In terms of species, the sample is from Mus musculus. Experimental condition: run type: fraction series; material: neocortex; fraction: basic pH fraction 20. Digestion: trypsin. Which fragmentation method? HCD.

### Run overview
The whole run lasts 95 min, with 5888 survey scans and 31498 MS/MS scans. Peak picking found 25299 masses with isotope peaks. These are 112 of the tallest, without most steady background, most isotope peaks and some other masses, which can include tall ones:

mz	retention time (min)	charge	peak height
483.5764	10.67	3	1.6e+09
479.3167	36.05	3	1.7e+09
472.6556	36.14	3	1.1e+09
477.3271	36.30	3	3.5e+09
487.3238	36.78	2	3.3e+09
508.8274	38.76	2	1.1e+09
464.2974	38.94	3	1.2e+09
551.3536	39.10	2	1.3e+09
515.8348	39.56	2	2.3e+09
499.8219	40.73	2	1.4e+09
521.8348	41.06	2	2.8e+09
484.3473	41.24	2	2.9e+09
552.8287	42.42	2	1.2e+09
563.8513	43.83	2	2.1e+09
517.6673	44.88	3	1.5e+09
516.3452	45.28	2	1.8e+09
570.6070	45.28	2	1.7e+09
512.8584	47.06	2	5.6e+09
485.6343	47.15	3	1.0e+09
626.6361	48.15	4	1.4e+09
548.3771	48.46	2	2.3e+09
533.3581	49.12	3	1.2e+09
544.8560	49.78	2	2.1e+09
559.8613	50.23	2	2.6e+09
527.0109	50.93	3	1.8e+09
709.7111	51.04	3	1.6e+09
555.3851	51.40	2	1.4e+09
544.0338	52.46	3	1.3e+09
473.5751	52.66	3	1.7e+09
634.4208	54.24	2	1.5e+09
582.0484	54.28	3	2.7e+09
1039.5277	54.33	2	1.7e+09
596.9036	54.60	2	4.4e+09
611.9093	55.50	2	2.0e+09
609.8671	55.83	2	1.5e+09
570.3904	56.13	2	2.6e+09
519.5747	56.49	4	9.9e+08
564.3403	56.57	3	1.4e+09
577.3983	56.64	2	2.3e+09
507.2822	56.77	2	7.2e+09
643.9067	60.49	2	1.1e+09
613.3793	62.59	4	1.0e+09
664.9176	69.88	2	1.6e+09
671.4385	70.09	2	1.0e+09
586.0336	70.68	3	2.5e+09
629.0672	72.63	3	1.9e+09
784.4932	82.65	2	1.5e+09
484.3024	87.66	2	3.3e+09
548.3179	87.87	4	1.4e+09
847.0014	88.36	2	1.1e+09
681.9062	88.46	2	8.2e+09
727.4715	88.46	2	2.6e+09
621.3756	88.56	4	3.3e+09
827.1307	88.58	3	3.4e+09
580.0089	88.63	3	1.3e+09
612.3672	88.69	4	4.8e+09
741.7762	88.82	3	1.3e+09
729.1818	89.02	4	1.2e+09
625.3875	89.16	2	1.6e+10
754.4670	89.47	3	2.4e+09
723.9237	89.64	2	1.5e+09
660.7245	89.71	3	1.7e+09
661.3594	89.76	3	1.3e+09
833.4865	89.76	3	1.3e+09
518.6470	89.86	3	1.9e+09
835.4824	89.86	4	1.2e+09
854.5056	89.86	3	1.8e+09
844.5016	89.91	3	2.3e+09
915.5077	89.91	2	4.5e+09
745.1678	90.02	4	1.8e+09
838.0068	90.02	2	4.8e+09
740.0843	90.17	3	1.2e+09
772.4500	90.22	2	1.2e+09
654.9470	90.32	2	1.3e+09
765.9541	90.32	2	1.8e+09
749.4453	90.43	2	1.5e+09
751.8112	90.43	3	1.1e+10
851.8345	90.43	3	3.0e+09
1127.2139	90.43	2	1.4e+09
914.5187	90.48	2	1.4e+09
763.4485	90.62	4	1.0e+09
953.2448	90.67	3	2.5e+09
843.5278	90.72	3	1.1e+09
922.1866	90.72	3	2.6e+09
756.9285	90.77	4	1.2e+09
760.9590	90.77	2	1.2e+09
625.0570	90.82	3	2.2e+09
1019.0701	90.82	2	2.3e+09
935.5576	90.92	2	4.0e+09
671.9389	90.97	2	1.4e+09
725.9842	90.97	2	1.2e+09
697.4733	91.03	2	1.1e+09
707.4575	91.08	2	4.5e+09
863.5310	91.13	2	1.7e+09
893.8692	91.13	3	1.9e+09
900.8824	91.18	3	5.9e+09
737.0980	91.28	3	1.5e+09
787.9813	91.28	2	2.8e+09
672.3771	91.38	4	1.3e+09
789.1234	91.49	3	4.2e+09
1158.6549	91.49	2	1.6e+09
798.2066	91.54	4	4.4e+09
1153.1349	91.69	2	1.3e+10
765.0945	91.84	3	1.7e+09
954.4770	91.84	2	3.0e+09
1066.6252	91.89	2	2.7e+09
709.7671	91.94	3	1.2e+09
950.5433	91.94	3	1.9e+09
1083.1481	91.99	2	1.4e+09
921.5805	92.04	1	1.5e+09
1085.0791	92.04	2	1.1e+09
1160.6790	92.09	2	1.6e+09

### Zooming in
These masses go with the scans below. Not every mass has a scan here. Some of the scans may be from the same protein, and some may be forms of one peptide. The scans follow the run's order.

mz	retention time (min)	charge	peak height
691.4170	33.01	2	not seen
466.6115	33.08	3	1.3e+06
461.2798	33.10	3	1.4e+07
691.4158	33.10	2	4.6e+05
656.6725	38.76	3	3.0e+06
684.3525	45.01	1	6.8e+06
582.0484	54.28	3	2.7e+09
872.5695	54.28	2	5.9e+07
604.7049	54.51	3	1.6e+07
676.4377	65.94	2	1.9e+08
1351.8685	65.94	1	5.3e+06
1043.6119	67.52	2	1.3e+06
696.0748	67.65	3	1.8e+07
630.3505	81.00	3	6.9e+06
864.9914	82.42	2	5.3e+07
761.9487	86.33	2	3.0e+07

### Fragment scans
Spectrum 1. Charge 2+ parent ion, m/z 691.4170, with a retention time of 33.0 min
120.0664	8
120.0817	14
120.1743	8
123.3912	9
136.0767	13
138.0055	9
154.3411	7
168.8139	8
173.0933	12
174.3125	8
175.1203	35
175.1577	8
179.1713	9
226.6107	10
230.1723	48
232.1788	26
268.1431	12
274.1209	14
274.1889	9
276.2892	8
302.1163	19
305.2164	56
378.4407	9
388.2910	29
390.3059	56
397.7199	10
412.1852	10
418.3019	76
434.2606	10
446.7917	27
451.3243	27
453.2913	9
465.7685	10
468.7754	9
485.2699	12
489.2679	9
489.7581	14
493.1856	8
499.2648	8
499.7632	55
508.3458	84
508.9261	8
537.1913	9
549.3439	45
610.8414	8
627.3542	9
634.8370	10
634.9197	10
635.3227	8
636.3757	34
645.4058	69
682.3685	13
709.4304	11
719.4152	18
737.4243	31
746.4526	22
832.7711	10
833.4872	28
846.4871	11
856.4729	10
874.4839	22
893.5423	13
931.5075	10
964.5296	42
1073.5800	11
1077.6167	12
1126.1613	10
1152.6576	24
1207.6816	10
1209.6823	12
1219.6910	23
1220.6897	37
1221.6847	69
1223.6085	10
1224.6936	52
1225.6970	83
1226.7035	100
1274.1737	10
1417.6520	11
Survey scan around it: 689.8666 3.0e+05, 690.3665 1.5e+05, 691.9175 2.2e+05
Peak assignments:
ion	m/z
y1	451.3243
y2	508.3458
y3	645.4058
y4	746.4526
y5	833.4872
y6	964.5296
b1	418.3019
b2	549.3439
b3	636.3757
b4	737.4243
b5	874.4839
b6	931.5075
b4-H2O	719.4152
b5-H2O	856.4729
a1	390.3059
a4	709.4304
a5	846.4871
cleaved tag	305.2164
Best hit: (tmtpro)-IMSTHGK(tmtpro)
Conf.: confident, 99%
Lower-ranked matches: none close
From: Armadillo repeat-containing protein 8 (Armc8, Q9DBR3)

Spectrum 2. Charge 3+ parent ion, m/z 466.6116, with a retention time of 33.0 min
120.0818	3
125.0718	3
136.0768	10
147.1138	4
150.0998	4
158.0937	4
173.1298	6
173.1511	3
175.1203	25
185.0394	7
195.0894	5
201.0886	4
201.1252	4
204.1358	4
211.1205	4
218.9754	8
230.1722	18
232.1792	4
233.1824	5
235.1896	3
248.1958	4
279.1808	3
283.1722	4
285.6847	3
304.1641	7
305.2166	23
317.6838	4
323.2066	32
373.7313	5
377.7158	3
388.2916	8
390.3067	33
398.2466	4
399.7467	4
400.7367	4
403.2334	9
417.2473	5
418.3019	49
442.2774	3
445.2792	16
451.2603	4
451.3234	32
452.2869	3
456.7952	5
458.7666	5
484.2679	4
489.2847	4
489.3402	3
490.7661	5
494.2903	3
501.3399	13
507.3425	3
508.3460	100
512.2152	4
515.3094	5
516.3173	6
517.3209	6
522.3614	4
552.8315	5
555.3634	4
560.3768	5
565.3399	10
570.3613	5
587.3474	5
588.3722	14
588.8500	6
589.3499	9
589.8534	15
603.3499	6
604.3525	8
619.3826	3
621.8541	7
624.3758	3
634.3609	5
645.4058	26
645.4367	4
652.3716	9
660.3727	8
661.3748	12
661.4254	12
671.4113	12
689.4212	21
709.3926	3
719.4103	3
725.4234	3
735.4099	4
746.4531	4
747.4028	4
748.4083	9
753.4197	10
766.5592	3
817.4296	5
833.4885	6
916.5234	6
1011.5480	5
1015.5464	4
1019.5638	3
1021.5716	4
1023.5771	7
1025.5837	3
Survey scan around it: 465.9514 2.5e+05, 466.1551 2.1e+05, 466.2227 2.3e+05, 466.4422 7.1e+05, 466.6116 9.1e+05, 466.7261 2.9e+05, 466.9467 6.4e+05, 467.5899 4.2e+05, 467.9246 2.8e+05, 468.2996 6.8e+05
Against scan 1, this peptide measures about 15.99 Da heavier. The peaks in common include that scan's b1, y1, y2, y3, y4 and y5. Shifted by that mass: scan 1's b2 to 565.3399, b3 to 652.3716, b4 to 753.4197.
Peak assignments:
ion	m/z
y1	451.3234
y2	508.3460
y3	645.4058
y3++	323.2066
y4	746.4531
y4++	373.7313
y5	833.4885
y5++	417.2473
y6++	490.7661
b1	418.3019
b2	565.3399
b3	652.3716
b4	753.4197
y6-CH4SO	916.5234
y6-CH4SO++	458.7666
b2-CH4SO	501.3399
b3-CH4SO	588.3722
b3-H2O	634.3609
b4-CH4SO	689.4212
b4-H2O	735.4099
a1	390.3067
a3	624.3758
a4	725.4234
parent-CH4SO+++	445.2792
cleaved tag	305.2166
Best hit: (tmtpro)-IM(ox)STHGK(tmtpro)
Conf.: confident, 99%
Lower-ranked matches: none close
From: Armadillo repeat-containing protein 8 (Armc8, Q9DBR3)

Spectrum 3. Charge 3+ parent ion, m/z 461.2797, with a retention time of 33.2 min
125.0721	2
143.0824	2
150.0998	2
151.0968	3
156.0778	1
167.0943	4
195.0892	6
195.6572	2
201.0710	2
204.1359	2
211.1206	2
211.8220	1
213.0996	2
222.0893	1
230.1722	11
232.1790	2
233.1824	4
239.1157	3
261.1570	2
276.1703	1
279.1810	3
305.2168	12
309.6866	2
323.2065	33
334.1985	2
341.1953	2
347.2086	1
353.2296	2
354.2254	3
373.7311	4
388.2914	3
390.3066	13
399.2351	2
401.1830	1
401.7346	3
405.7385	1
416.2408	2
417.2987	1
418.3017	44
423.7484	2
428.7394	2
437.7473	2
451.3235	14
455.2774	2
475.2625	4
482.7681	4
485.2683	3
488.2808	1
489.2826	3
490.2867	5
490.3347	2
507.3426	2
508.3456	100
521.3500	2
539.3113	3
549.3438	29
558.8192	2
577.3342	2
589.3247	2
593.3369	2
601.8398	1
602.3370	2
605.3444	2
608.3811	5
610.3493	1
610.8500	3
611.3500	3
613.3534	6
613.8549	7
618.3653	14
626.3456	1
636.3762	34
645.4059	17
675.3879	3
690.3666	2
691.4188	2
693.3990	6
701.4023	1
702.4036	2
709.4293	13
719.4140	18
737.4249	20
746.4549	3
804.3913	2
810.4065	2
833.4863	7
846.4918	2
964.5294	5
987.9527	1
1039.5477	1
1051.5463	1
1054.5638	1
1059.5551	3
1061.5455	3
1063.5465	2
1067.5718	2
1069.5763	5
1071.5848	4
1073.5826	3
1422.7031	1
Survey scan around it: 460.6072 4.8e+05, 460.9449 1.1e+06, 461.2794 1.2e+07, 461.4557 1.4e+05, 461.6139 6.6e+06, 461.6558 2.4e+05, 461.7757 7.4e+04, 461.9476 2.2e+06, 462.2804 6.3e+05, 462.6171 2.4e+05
Same neutral mass as scan 1, in a different charge state and at about the same time. Recurring here: scan 1's b3, b4, y1, y2, y3, y4, y5 and y6.
Peak assignments:
ion	m/z
y1	451.3235
y2	508.3456
y3	645.4059
y3++	323.2065
y4	746.4549
y4++	373.7311
y5	833.4863
y6	964.5294
y6++	482.7681
b1	418.3017
b2	549.3438
b3	636.3762
b4	737.4249
b5++	437.7473
y2-H2O	490.3347
b3-H2O	618.3653
b4-H2O	719.4140
b5-H2O++	428.7394
a1	390.3066
a2	521.3500
a3	608.3811
a4	709.4293
parent-H2O+++	455.2774
parent++	691.4188
internal HG-CO	167.0943
internal HG	195.0892
internal TH-CO	211.1206
internal TH	239.1157
cleaved tag	305.2168
Best hit: (tmtpro)-IMSTHGK(tmtpro)
Conf.: confident, 99%
Lower-ranked matches: none close
From: Armadillo repeat-containing protein 8 (Armc8, Q9DBR3)

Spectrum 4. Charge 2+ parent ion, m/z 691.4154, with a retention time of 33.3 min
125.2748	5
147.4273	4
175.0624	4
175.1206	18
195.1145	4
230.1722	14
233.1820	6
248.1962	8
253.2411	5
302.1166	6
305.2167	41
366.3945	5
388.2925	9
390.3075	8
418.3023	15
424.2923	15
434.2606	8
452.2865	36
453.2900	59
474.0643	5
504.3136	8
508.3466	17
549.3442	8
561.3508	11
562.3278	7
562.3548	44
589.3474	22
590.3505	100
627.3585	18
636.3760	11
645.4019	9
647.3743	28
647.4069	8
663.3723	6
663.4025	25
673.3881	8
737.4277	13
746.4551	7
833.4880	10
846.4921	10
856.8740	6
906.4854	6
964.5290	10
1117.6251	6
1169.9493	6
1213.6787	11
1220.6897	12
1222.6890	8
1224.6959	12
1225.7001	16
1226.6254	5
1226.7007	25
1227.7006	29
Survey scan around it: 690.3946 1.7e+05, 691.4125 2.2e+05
Same neutral mass as scan 3, at another charge and at about the same time. Recurring here: that scan's b2, b3, b4, y2, y3, y4, y5 and y6.
Peak assignments:
ion	m/z
y2	508.3466
y3	645.4019
y4	746.4551
y5	833.4880
y6	964.5290
b1	418.3023
b2	549.3442
b3	636.3760
b4	737.4277
a1	390.3075
cleaved tag	305.2167
Best hit: (tmtpro)-IMSTHGK(tmtpro)
Conf.: probable, 90%
Lower-ranked matches: none close
From: Armadillo repeat-containing protein 8 (Armc8, Q9DBR3)

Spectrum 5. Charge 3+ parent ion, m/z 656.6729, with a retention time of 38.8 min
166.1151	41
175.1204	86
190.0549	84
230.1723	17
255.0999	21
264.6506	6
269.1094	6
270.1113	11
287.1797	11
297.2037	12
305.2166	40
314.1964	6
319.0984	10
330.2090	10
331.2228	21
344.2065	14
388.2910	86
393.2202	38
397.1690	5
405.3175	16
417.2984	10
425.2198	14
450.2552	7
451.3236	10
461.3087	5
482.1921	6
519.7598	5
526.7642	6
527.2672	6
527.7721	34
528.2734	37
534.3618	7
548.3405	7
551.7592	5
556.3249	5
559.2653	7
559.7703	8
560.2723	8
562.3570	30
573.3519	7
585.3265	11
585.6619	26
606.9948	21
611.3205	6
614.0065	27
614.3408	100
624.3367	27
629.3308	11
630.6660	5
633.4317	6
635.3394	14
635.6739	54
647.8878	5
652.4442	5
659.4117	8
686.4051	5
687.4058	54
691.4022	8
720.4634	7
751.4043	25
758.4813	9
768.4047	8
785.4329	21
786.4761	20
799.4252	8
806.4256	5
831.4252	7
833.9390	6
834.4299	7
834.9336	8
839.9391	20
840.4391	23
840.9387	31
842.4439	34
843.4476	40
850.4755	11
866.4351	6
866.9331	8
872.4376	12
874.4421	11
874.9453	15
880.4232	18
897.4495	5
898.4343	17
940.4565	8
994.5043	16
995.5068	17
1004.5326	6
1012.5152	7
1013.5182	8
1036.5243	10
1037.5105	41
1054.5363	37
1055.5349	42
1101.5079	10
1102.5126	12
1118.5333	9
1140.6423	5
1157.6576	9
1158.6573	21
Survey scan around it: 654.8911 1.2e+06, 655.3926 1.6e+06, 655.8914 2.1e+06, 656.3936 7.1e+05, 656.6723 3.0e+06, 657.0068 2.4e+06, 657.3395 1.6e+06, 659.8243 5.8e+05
Peak assignments:
ion	m/z
y1	175.1204
y2	331.2228
y2++	166.1151
y4	573.3519
y4++	287.1797
y6++	425.2198
y9	1118.5333
y9++	559.7703
b1	190.0549
b2	319.0984
b3	751.4043
b4	850.4755
b12++	897.4495
y2-NH3	314.1964
y4-NH3	556.3249
y6-CH4SO	785.4329
y6-H2O	831.4252
y6-CH4SO++	393.2202
y9-CH4SO	1054.5363
y9-NH3	1101.5079
y9-CH4SO++	527.7721
b2-CH4SO	255.0999
b3-CH4SO	687.4058
b4-CH4SO	786.4761
parent-CH4SO+++	635.3394
internal PGD	270.1113
internal EK(tmtpro)VP	758.4813
cleaved tag	305.2166
y9-CH4SO++ iso1	528.2734
y9++ iso1	560.2723
y9-CH4SO iso1	1055.5349
y9-NH3 iso1	1102.5126
Best hit: (ac)-M(ox)EK(tmtpro)VPGDM(ox)EIERR
Conf.: confident, 99%
Lower-ranked matches: none close
From: Cytoglobin (Cygb, Q9CX80)

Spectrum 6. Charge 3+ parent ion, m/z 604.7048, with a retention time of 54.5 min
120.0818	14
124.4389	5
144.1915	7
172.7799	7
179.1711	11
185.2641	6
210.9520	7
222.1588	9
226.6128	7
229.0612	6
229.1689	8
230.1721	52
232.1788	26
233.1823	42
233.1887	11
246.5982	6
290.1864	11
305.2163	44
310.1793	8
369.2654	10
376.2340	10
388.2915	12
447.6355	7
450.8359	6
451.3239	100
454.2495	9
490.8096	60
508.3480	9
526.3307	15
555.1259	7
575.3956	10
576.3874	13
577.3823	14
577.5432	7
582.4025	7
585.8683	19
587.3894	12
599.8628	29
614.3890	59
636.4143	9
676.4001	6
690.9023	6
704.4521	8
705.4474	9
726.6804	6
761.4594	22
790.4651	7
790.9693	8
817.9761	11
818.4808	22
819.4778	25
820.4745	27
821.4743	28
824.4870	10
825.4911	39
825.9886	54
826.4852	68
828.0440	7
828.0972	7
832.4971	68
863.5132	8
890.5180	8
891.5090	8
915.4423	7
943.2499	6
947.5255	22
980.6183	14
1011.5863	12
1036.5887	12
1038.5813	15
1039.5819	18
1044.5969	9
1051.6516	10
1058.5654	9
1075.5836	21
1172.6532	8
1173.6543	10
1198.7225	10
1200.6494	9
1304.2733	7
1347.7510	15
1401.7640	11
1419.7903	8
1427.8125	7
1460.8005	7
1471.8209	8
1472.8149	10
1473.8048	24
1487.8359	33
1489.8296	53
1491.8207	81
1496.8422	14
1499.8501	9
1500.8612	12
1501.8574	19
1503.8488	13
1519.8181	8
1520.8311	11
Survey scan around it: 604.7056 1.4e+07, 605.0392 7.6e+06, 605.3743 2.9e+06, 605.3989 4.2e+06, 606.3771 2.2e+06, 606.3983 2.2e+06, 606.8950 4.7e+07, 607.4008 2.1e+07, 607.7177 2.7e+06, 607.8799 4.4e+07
Peak assignments:
ion	m/z
y1	451.3239
y2	614.3890
y3	761.4594
y4	832.4971
y5	947.5255
y6	1075.5836
b1++	369.2654
b3	980.6183
b3++	490.8096
b4	1051.6516
b4++	526.3307
b5	1198.7225
b5++	599.8628
y6-NH3	1058.5654
imm F	120.0818
cleaved tag	305.2163
Best hit: (tmtpro)-K(tmtpro)QDAFYK(tmtpro)
Conf.: confident, 99%
Lower-ranked matches: none close
From: MICOS complex subunit Mic19 (Chchd3, Q9CRB9)

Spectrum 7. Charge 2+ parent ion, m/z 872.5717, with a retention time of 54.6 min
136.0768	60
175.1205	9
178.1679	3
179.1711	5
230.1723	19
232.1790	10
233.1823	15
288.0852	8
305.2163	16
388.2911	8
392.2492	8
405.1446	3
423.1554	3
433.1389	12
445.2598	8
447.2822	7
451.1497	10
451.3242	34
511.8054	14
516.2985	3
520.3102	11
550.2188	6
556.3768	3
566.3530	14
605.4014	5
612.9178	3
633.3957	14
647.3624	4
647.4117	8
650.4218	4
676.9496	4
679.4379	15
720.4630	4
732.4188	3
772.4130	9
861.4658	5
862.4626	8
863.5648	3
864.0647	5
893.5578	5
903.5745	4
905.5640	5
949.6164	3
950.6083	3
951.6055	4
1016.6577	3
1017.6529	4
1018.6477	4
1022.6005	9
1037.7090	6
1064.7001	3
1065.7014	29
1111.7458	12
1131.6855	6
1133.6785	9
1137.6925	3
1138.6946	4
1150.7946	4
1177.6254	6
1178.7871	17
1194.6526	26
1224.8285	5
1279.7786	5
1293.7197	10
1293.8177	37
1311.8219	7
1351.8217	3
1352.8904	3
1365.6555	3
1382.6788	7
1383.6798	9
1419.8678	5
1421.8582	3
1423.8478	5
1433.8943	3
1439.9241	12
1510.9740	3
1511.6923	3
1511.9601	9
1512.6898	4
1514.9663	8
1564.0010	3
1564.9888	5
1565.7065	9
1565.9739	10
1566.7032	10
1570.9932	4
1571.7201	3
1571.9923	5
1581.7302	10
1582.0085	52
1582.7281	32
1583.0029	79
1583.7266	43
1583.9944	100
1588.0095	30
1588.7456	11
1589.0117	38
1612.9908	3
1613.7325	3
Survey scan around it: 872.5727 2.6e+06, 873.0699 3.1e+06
Peak assignments:
ion	m/z
y1	451.3242
y2	566.3530
y3	679.4379
y4	1111.7458
y4++	556.3768
y5	1224.8285
y5++	612.9178
y6	1352.8904
y6++	676.9496
b1	392.2492
b2	520.3102
b3	633.3957
b4	1065.7014
b5	1178.7871
b6	1293.8177
b6++	647.4117
a3	605.4014
a4	1037.7090
a5	1150.7946
parent-H2O++	863.5648
parent-NH3++	864.0647
cleaved tag	305.2163
Best hit: (tmtpro)-SQLK(tmtpro)IDK(tmtpro)
Conf.: confident, 99%
Lower-ranked matches: none close
From: Cytochrome b-c1 complex subunit 2, mitochondrial (Uqcrc2, Q9DB77)

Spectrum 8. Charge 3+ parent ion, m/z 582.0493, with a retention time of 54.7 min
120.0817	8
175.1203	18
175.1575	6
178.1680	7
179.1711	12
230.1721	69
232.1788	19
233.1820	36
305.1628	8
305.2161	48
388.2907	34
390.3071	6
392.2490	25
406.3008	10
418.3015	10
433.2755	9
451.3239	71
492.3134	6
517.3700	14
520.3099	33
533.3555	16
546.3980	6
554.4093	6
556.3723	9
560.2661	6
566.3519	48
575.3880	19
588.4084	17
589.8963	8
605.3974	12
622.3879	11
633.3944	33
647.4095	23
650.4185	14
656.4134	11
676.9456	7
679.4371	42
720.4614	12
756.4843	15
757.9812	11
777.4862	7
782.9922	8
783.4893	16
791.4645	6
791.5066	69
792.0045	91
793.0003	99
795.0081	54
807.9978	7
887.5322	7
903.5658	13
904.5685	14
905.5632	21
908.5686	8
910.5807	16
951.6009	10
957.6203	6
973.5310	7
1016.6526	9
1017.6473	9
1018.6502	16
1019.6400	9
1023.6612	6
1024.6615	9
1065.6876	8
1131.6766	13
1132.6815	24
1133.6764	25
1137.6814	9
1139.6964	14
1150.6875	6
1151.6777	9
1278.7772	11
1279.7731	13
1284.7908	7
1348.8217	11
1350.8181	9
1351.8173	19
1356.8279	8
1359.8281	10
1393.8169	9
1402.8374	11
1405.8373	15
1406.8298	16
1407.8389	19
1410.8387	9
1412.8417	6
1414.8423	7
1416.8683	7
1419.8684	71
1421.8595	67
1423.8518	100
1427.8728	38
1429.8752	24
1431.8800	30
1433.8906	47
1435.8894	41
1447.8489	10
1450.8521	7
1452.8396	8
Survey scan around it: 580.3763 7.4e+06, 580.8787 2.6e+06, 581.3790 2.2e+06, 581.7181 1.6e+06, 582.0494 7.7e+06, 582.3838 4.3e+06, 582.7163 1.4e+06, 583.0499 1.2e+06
Same neutral mass as scan 7, at another charge and at about the same time. Recurring here: scan 7's b2, b3, b6++, y1, y2, y3, y4++ and y6++.
Peak assignments:
ion	m/z
y1	451.3239
y2	566.3519
y3	679.4371
y4++	556.3723
y6++	676.9456
b1	392.2490
b2	520.3099
b3	633.3944
b4++	533.3555
b5++	589.8963
b6++	647.4095
a2	492.3134
a3	605.3974
cleaved tag	305.2161
Best hit: (tmtpro)-SQLK(tmtpro)IDK(tmtpro)
Conf.: confident, 99%
Lower-ranked matches: none close
From: Cytochrome b-c1 complex subunit 2, mitochondrial (Uqcrc2, Q9DB77)

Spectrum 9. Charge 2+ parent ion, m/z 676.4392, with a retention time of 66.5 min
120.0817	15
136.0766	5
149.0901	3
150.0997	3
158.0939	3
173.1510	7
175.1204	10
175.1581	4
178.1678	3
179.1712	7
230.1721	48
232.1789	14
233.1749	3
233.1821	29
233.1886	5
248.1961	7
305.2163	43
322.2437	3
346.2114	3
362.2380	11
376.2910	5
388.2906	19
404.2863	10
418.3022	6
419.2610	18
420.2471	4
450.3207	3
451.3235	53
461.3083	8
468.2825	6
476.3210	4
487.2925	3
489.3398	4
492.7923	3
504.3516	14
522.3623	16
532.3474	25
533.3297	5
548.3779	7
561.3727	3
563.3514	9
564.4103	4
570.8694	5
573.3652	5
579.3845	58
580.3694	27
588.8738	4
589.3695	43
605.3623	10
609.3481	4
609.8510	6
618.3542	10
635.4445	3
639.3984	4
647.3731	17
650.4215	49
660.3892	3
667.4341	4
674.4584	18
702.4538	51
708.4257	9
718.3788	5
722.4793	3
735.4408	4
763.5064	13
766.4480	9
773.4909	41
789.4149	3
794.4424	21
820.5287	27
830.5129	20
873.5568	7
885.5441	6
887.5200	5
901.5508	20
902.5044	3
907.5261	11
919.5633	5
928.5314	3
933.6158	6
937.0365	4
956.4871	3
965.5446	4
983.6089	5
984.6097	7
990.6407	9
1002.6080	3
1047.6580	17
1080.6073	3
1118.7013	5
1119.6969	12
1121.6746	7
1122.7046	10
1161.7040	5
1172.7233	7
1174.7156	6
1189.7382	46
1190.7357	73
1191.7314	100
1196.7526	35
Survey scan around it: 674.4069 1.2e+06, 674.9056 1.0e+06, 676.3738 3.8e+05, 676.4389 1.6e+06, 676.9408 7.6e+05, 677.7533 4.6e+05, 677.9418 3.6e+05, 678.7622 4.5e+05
Peak assignments:
ion	m/z
y1	451.3235
y2	522.3623
y3	579.3845
y4	650.4215
y5	763.5064
y6	820.5287
y7	933.6158
y8	990.6407
b1	362.2380
b2	419.2610
b3	532.3474
b4	589.3695
b5	702.4538
b6	773.4909
b7	830.5129
b8	901.5508
y3-H2O	561.3727
a3	504.3516
a5	674.4584
a8	873.5568
parent-H2O++	667.4341
cleaved tag	305.2163
Best hit: (tmtpro)-GGLGLAGAK(tmtpro)
Conf.: confident, 99%
Lower-ranked matches: none close
From: Cytochrome b-c1 complex subunit 2, mitochondrial (Uqcrc2, Q9DB77)

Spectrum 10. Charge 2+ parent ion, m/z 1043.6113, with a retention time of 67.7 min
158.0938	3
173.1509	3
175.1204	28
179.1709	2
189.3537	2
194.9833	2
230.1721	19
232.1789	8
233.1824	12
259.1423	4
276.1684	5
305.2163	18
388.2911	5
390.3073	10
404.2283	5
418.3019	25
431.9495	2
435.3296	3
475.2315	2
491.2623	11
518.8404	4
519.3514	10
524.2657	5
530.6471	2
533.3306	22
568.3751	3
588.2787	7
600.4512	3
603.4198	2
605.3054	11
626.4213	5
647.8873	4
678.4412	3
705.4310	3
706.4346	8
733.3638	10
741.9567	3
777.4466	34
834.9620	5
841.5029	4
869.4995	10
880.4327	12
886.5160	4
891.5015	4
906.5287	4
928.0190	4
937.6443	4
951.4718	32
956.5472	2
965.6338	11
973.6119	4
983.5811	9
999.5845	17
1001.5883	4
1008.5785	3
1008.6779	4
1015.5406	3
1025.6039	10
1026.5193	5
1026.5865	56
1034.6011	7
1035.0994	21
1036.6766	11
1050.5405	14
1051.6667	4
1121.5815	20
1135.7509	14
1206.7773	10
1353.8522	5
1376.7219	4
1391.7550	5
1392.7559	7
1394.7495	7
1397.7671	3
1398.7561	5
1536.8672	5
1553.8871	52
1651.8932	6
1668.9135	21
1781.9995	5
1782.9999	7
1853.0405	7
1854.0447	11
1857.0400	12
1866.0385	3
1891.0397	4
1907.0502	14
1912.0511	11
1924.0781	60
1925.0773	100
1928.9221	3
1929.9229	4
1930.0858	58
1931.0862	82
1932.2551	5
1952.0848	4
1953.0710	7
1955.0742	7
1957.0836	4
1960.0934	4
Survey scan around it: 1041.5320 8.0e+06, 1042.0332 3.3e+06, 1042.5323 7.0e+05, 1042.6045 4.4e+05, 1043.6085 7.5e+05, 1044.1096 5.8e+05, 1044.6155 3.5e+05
Peak assignments:
ion	m/z
y1	175.1204
y2	276.1684
y3	404.2283
y4	491.2623
y5	605.3054
y6	733.3638
y7	880.4327
y8	951.4718
y9	1050.5405
y10	1121.5815
y11	1553.8871
y11++	777.4466
y12	1668.9135
y12++	834.9620
b1	418.3019
b2	533.3306
b3	965.6338
b4	1036.6766
b5	1135.7509
b6	1206.7773
b7	1353.8522
b12++	956.5472
y1-NH3	158.0938
y2-NH3	259.1423
y5-NH3	588.2787
y11-NH3	1536.8672
y12-NH3	1651.8932
a1	390.3073
a3	937.6443
a4	1008.6779
parent-H2O++	1034.6011
parent-NH3++	1035.0994
internal K(tmtpro)AV	603.4198
cleaved tag	305.2163
Best hit: (tmtpro)-IDK(tmtpro)AVAFQNSQTR
Conf.: confident, 99%
Lower-ranked matches: none close
From: Cytochrome b-c1 complex subunit 2, mitochondrial (Uqcrc2, Q9DB77)

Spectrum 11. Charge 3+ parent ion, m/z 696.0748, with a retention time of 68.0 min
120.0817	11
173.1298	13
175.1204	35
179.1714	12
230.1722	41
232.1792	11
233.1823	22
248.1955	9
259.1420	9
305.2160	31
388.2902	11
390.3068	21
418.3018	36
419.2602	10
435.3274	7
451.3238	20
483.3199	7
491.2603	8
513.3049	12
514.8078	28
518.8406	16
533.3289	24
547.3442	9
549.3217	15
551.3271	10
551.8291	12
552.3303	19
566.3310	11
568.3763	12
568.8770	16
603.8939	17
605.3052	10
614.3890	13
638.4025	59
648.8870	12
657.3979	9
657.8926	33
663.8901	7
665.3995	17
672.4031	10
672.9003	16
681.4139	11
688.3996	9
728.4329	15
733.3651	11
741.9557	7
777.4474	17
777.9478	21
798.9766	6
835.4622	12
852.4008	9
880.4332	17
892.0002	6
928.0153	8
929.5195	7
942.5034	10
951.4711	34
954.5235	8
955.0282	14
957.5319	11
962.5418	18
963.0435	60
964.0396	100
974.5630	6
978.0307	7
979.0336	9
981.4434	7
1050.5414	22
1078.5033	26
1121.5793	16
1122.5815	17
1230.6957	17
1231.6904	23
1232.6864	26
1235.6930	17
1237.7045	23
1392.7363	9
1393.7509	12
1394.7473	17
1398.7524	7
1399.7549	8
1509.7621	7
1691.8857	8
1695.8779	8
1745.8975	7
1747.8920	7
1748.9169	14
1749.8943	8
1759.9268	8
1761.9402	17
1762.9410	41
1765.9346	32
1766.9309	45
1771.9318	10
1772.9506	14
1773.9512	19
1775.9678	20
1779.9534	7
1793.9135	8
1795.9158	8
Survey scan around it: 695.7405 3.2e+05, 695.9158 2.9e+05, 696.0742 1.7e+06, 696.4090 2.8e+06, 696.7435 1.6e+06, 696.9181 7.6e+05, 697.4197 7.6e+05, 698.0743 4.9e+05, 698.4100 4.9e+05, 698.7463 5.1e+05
Same neutral mass as scan 10, at another charge and at about the same time. Shared peaks include that scan's y4, y5, y6, y7, y8, y9, y10 and y11++.
Peak assignments:
ion	m/z
y1	175.1204
y4	491.2603
y5	605.3052
y6	733.3651
y7	880.4332
y8	951.4711
y9	1050.5414
y10	1121.5793
y11++	777.4474
b1	418.3018
b2	533.3289
b3++	483.3199
b4++	518.8406
b5++	568.3763
b6++	603.8939
y2-NH3	259.1420
a1	390.3068
imm F	120.0817
cleaved tag	305.2160
b5++ iso1	568.8770
y11++ iso1	777.9478
y10 iso1	1122.5815
Best hit: (tmtpro)-IDK(tmtpro)AVAFQNSQTR
Conf.: confident, 99%
Lower-ranked matches: none close
From: Cytochrome b-c1 complex subunit 2, mitochondrial (Uqcrc2, Q9DB77)

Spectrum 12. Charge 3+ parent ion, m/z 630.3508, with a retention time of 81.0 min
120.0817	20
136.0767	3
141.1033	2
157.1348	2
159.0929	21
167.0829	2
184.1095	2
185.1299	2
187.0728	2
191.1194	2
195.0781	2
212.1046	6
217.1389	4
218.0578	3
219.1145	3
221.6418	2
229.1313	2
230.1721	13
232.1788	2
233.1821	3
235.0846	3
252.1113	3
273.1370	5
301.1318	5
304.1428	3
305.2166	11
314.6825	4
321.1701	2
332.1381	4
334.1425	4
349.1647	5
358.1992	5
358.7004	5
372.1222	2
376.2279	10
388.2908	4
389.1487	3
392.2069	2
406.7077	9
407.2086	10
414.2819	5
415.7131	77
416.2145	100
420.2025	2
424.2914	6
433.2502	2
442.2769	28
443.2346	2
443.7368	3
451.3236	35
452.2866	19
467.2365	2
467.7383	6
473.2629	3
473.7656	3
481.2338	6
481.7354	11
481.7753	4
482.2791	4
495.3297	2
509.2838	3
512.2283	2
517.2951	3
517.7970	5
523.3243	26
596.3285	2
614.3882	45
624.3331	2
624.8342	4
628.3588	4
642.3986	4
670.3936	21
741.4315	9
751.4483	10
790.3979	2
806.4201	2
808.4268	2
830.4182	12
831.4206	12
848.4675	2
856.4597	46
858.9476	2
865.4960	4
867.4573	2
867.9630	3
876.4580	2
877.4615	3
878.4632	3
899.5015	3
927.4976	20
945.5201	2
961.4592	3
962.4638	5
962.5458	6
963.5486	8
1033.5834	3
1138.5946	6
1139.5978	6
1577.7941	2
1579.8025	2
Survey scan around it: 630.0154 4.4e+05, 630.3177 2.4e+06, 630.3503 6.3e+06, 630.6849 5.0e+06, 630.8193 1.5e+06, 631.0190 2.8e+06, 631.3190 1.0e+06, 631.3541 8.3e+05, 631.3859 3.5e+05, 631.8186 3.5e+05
Peak assignments:
ion	m/z
y1	451.3236
y2	614.3882
y3	751.4483
y3++	376.2279
y4	865.4960
y4++	433.2502
y5	962.5458
y5++	481.7753
y6	1033.5834
y6++	517.2951
b1	452.2866
b2	523.3243
b3	670.3936
b4	741.4315
b5	856.4597
b6	927.4976
b8	1138.5946
y4-NH3	848.4675
y5-NH3	945.5201
y5-NH3++	473.2629
a1	424.2914
a2	495.3297
a3	642.3986
a6	899.5015
internal FAD	334.1425
internal PNH	349.1647
internal APNH	420.2025
internal PNHY	512.2283
imm F	120.0817
imm Y	136.0767
cleaved tag	305.2166
y5-NH3++ iso1	473.7656
y5++ iso1	482.2791
b8 iso1	1139.5978
Best hit: (tmtpro)-FAFADAPNHYK(tmtpro)
Conf.: confident, 99%
Lower-ranked matches: none close
From: TBC1 domain family member 22A (Tbc1d22a, Q8R5A6)

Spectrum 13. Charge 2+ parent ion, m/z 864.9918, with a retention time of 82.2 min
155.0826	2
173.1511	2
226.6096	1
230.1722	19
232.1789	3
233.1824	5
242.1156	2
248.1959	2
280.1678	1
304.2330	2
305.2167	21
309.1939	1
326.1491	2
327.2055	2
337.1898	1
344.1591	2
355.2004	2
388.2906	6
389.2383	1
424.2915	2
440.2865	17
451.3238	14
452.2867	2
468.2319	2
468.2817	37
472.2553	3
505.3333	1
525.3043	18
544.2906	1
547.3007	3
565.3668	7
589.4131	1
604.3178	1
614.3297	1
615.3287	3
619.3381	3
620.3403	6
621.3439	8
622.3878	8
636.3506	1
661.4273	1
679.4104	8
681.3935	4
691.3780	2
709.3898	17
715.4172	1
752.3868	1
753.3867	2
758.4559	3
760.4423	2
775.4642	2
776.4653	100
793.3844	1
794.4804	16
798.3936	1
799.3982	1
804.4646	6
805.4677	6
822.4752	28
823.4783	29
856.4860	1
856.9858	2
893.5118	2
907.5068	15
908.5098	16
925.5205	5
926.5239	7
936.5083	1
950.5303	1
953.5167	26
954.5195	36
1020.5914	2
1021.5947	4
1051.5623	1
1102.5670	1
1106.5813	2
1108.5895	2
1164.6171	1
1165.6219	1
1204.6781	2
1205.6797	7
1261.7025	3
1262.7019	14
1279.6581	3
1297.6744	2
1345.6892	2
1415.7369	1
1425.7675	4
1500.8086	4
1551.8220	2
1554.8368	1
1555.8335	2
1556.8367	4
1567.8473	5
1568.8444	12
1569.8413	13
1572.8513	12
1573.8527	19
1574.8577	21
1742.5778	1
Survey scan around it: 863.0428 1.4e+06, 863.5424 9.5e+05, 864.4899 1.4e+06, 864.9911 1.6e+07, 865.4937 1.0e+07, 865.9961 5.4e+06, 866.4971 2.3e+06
Peak assignments:
ion	m/z
y1	451.3238
y2	565.3668
y3	622.3878
y4	679.4104
y5	776.4653
y6	907.5068
y7	1020.5914
y9	1204.6781
y10	1261.7025
b1	468.2817
b2	525.3043
b4	709.3898
b5	822.4752
b6	953.5167
b9	1164.6171
b4-H2O	691.3780
b5-H2O	804.4646
a1	440.2865
a4	681.3935
a5	794.4804
a6	925.5205
internal GP	155.0826
internal GPS	242.1156
internal PGGN	326.1491
internal GPSL	355.2004
cleaved tag	305.2167
b5-H2O iso1	805.4677
b5 iso1	823.4783
y6 iso1	908.5098
b9 iso1	1165.6219
Best hit: (tmtpro)-YGPSLMPGGNK(tmtpro)
Conf.: confident, 99%
Lower-ranked matches: none close
From: 6-phosphogluconate dehydrogenase, decarboxylating (Pgd, Q9DCD0)

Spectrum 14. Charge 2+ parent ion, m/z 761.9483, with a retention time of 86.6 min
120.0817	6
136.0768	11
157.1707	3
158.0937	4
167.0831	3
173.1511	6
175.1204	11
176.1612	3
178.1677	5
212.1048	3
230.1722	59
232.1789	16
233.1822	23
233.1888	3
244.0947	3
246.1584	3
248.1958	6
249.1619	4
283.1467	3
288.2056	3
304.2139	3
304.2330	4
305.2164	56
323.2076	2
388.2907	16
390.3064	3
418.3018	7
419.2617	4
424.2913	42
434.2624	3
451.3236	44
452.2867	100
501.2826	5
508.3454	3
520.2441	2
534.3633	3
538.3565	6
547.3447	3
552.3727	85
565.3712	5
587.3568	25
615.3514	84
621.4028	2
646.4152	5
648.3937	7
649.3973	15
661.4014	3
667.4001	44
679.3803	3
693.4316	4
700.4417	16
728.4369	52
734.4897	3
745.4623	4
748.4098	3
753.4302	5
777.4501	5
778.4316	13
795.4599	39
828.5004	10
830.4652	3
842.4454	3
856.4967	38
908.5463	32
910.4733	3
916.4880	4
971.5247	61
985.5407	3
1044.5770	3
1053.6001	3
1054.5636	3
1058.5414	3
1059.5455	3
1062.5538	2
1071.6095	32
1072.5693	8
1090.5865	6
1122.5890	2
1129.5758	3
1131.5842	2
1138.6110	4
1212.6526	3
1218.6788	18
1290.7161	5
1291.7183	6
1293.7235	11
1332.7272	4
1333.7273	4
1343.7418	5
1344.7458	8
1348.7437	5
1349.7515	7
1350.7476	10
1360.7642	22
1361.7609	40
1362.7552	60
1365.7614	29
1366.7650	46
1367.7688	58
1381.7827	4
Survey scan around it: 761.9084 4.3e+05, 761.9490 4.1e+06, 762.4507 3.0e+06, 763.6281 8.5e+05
Peak assignments:
ion	m/z
y1	451.3236
y2	552.3727
y3	667.4001
y4	795.4599
y5	908.5463
y6	1071.6095
b1	452.2867
b2	615.3514
b3	728.4369
b4	856.4967
b5	971.5247
b6	1072.5693
y2-H2O	534.3633
y4-H2O	777.4501
y4-NH3	778.4316
y6-H2O	1053.6001
b6-H2O	1054.5636
a1	424.2913
a2	587.3568
a3	700.4417
a4	828.5004
a6	1044.5770
parent-NH3++	753.4302
internal QD	244.0947
internal YLQD	520.2441
imm F	120.0817
imm Y	136.0768
cleaved tag	305.2164
Best hit: (tmtpro)-FYLQDTK(tmtpro)
Conf.: confident, 98%
Lower-ranked matches: none close
From: Sarcolemmal membrane-associated protein (Slmap, Q3URD3)

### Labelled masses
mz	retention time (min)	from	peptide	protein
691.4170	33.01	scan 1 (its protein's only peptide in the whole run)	(tmtpro)-IMSTHGK(tmtpro)	Armc8 (rests on one peptide)
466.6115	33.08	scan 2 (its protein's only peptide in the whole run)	(tmtpro)-IM(ox)STHGK(tmtpro)	Armc8 (rests on one peptide)
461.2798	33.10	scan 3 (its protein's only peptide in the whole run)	(tmtpro)-IMSTHGK(tmtpro)	Armc8 (rests on one peptide)
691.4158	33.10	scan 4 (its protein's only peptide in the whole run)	(tmtpro)-IMSTHGK(tmtpro)	Armc8 (rests on one peptide)
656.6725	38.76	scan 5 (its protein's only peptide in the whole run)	(ac)-M(ox)EK(tmtpro)VPGDM(ox)EIERR	Cygb (rests on one peptide)
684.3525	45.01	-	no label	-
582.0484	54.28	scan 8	(tmtpro)-SQLK(tmtpro)IDK(tmtpro)	Uqcrc2
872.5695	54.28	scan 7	(tmtpro)-SQLK(tmtpro)IDK(tmtpro)	Uqcrc2
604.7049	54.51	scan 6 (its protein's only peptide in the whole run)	(tmtpro)-K(tmtpro)QDAFYK(tmtpro)	Chchd3 (rests on one peptide)
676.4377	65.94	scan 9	(tmtpro)-GGLGLAGAK(tmtpro)	Uqcrc2
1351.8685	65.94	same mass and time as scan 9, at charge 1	(tmtpro)-GGLGLAGAK(tmtpro)	Uqcrc2
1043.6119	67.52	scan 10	(tmtpro)-IDK(tmtpro)AVAFQNSQTR	Uqcrc2
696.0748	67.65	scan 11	(tmtpro)-IDK(tmtpro)AVAFQNSQTR	Uqcrc2
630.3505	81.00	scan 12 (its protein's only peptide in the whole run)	(tmtpro)-FAFADAPNHYK(tmtpro)	Tbc1d22a (rests on one peptide)
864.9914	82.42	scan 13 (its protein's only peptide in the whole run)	(tmtpro)-YGPSLMPGGNK(tmtpro)	Pgd (rests on one peptide)
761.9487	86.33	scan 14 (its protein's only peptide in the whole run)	(tmtpro)-FYLQDTK(tmtpro)	Slmap (rests on one peptide)

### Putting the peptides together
- Scans 7, 8, 9, 10 and 11: 3 peptides of Cytochrome b-c1 complex subunit 2, mitochondrial (Uqcrc2, Q9DB77). These scans cover residues 156-172 and 242-250 of its 453 residues.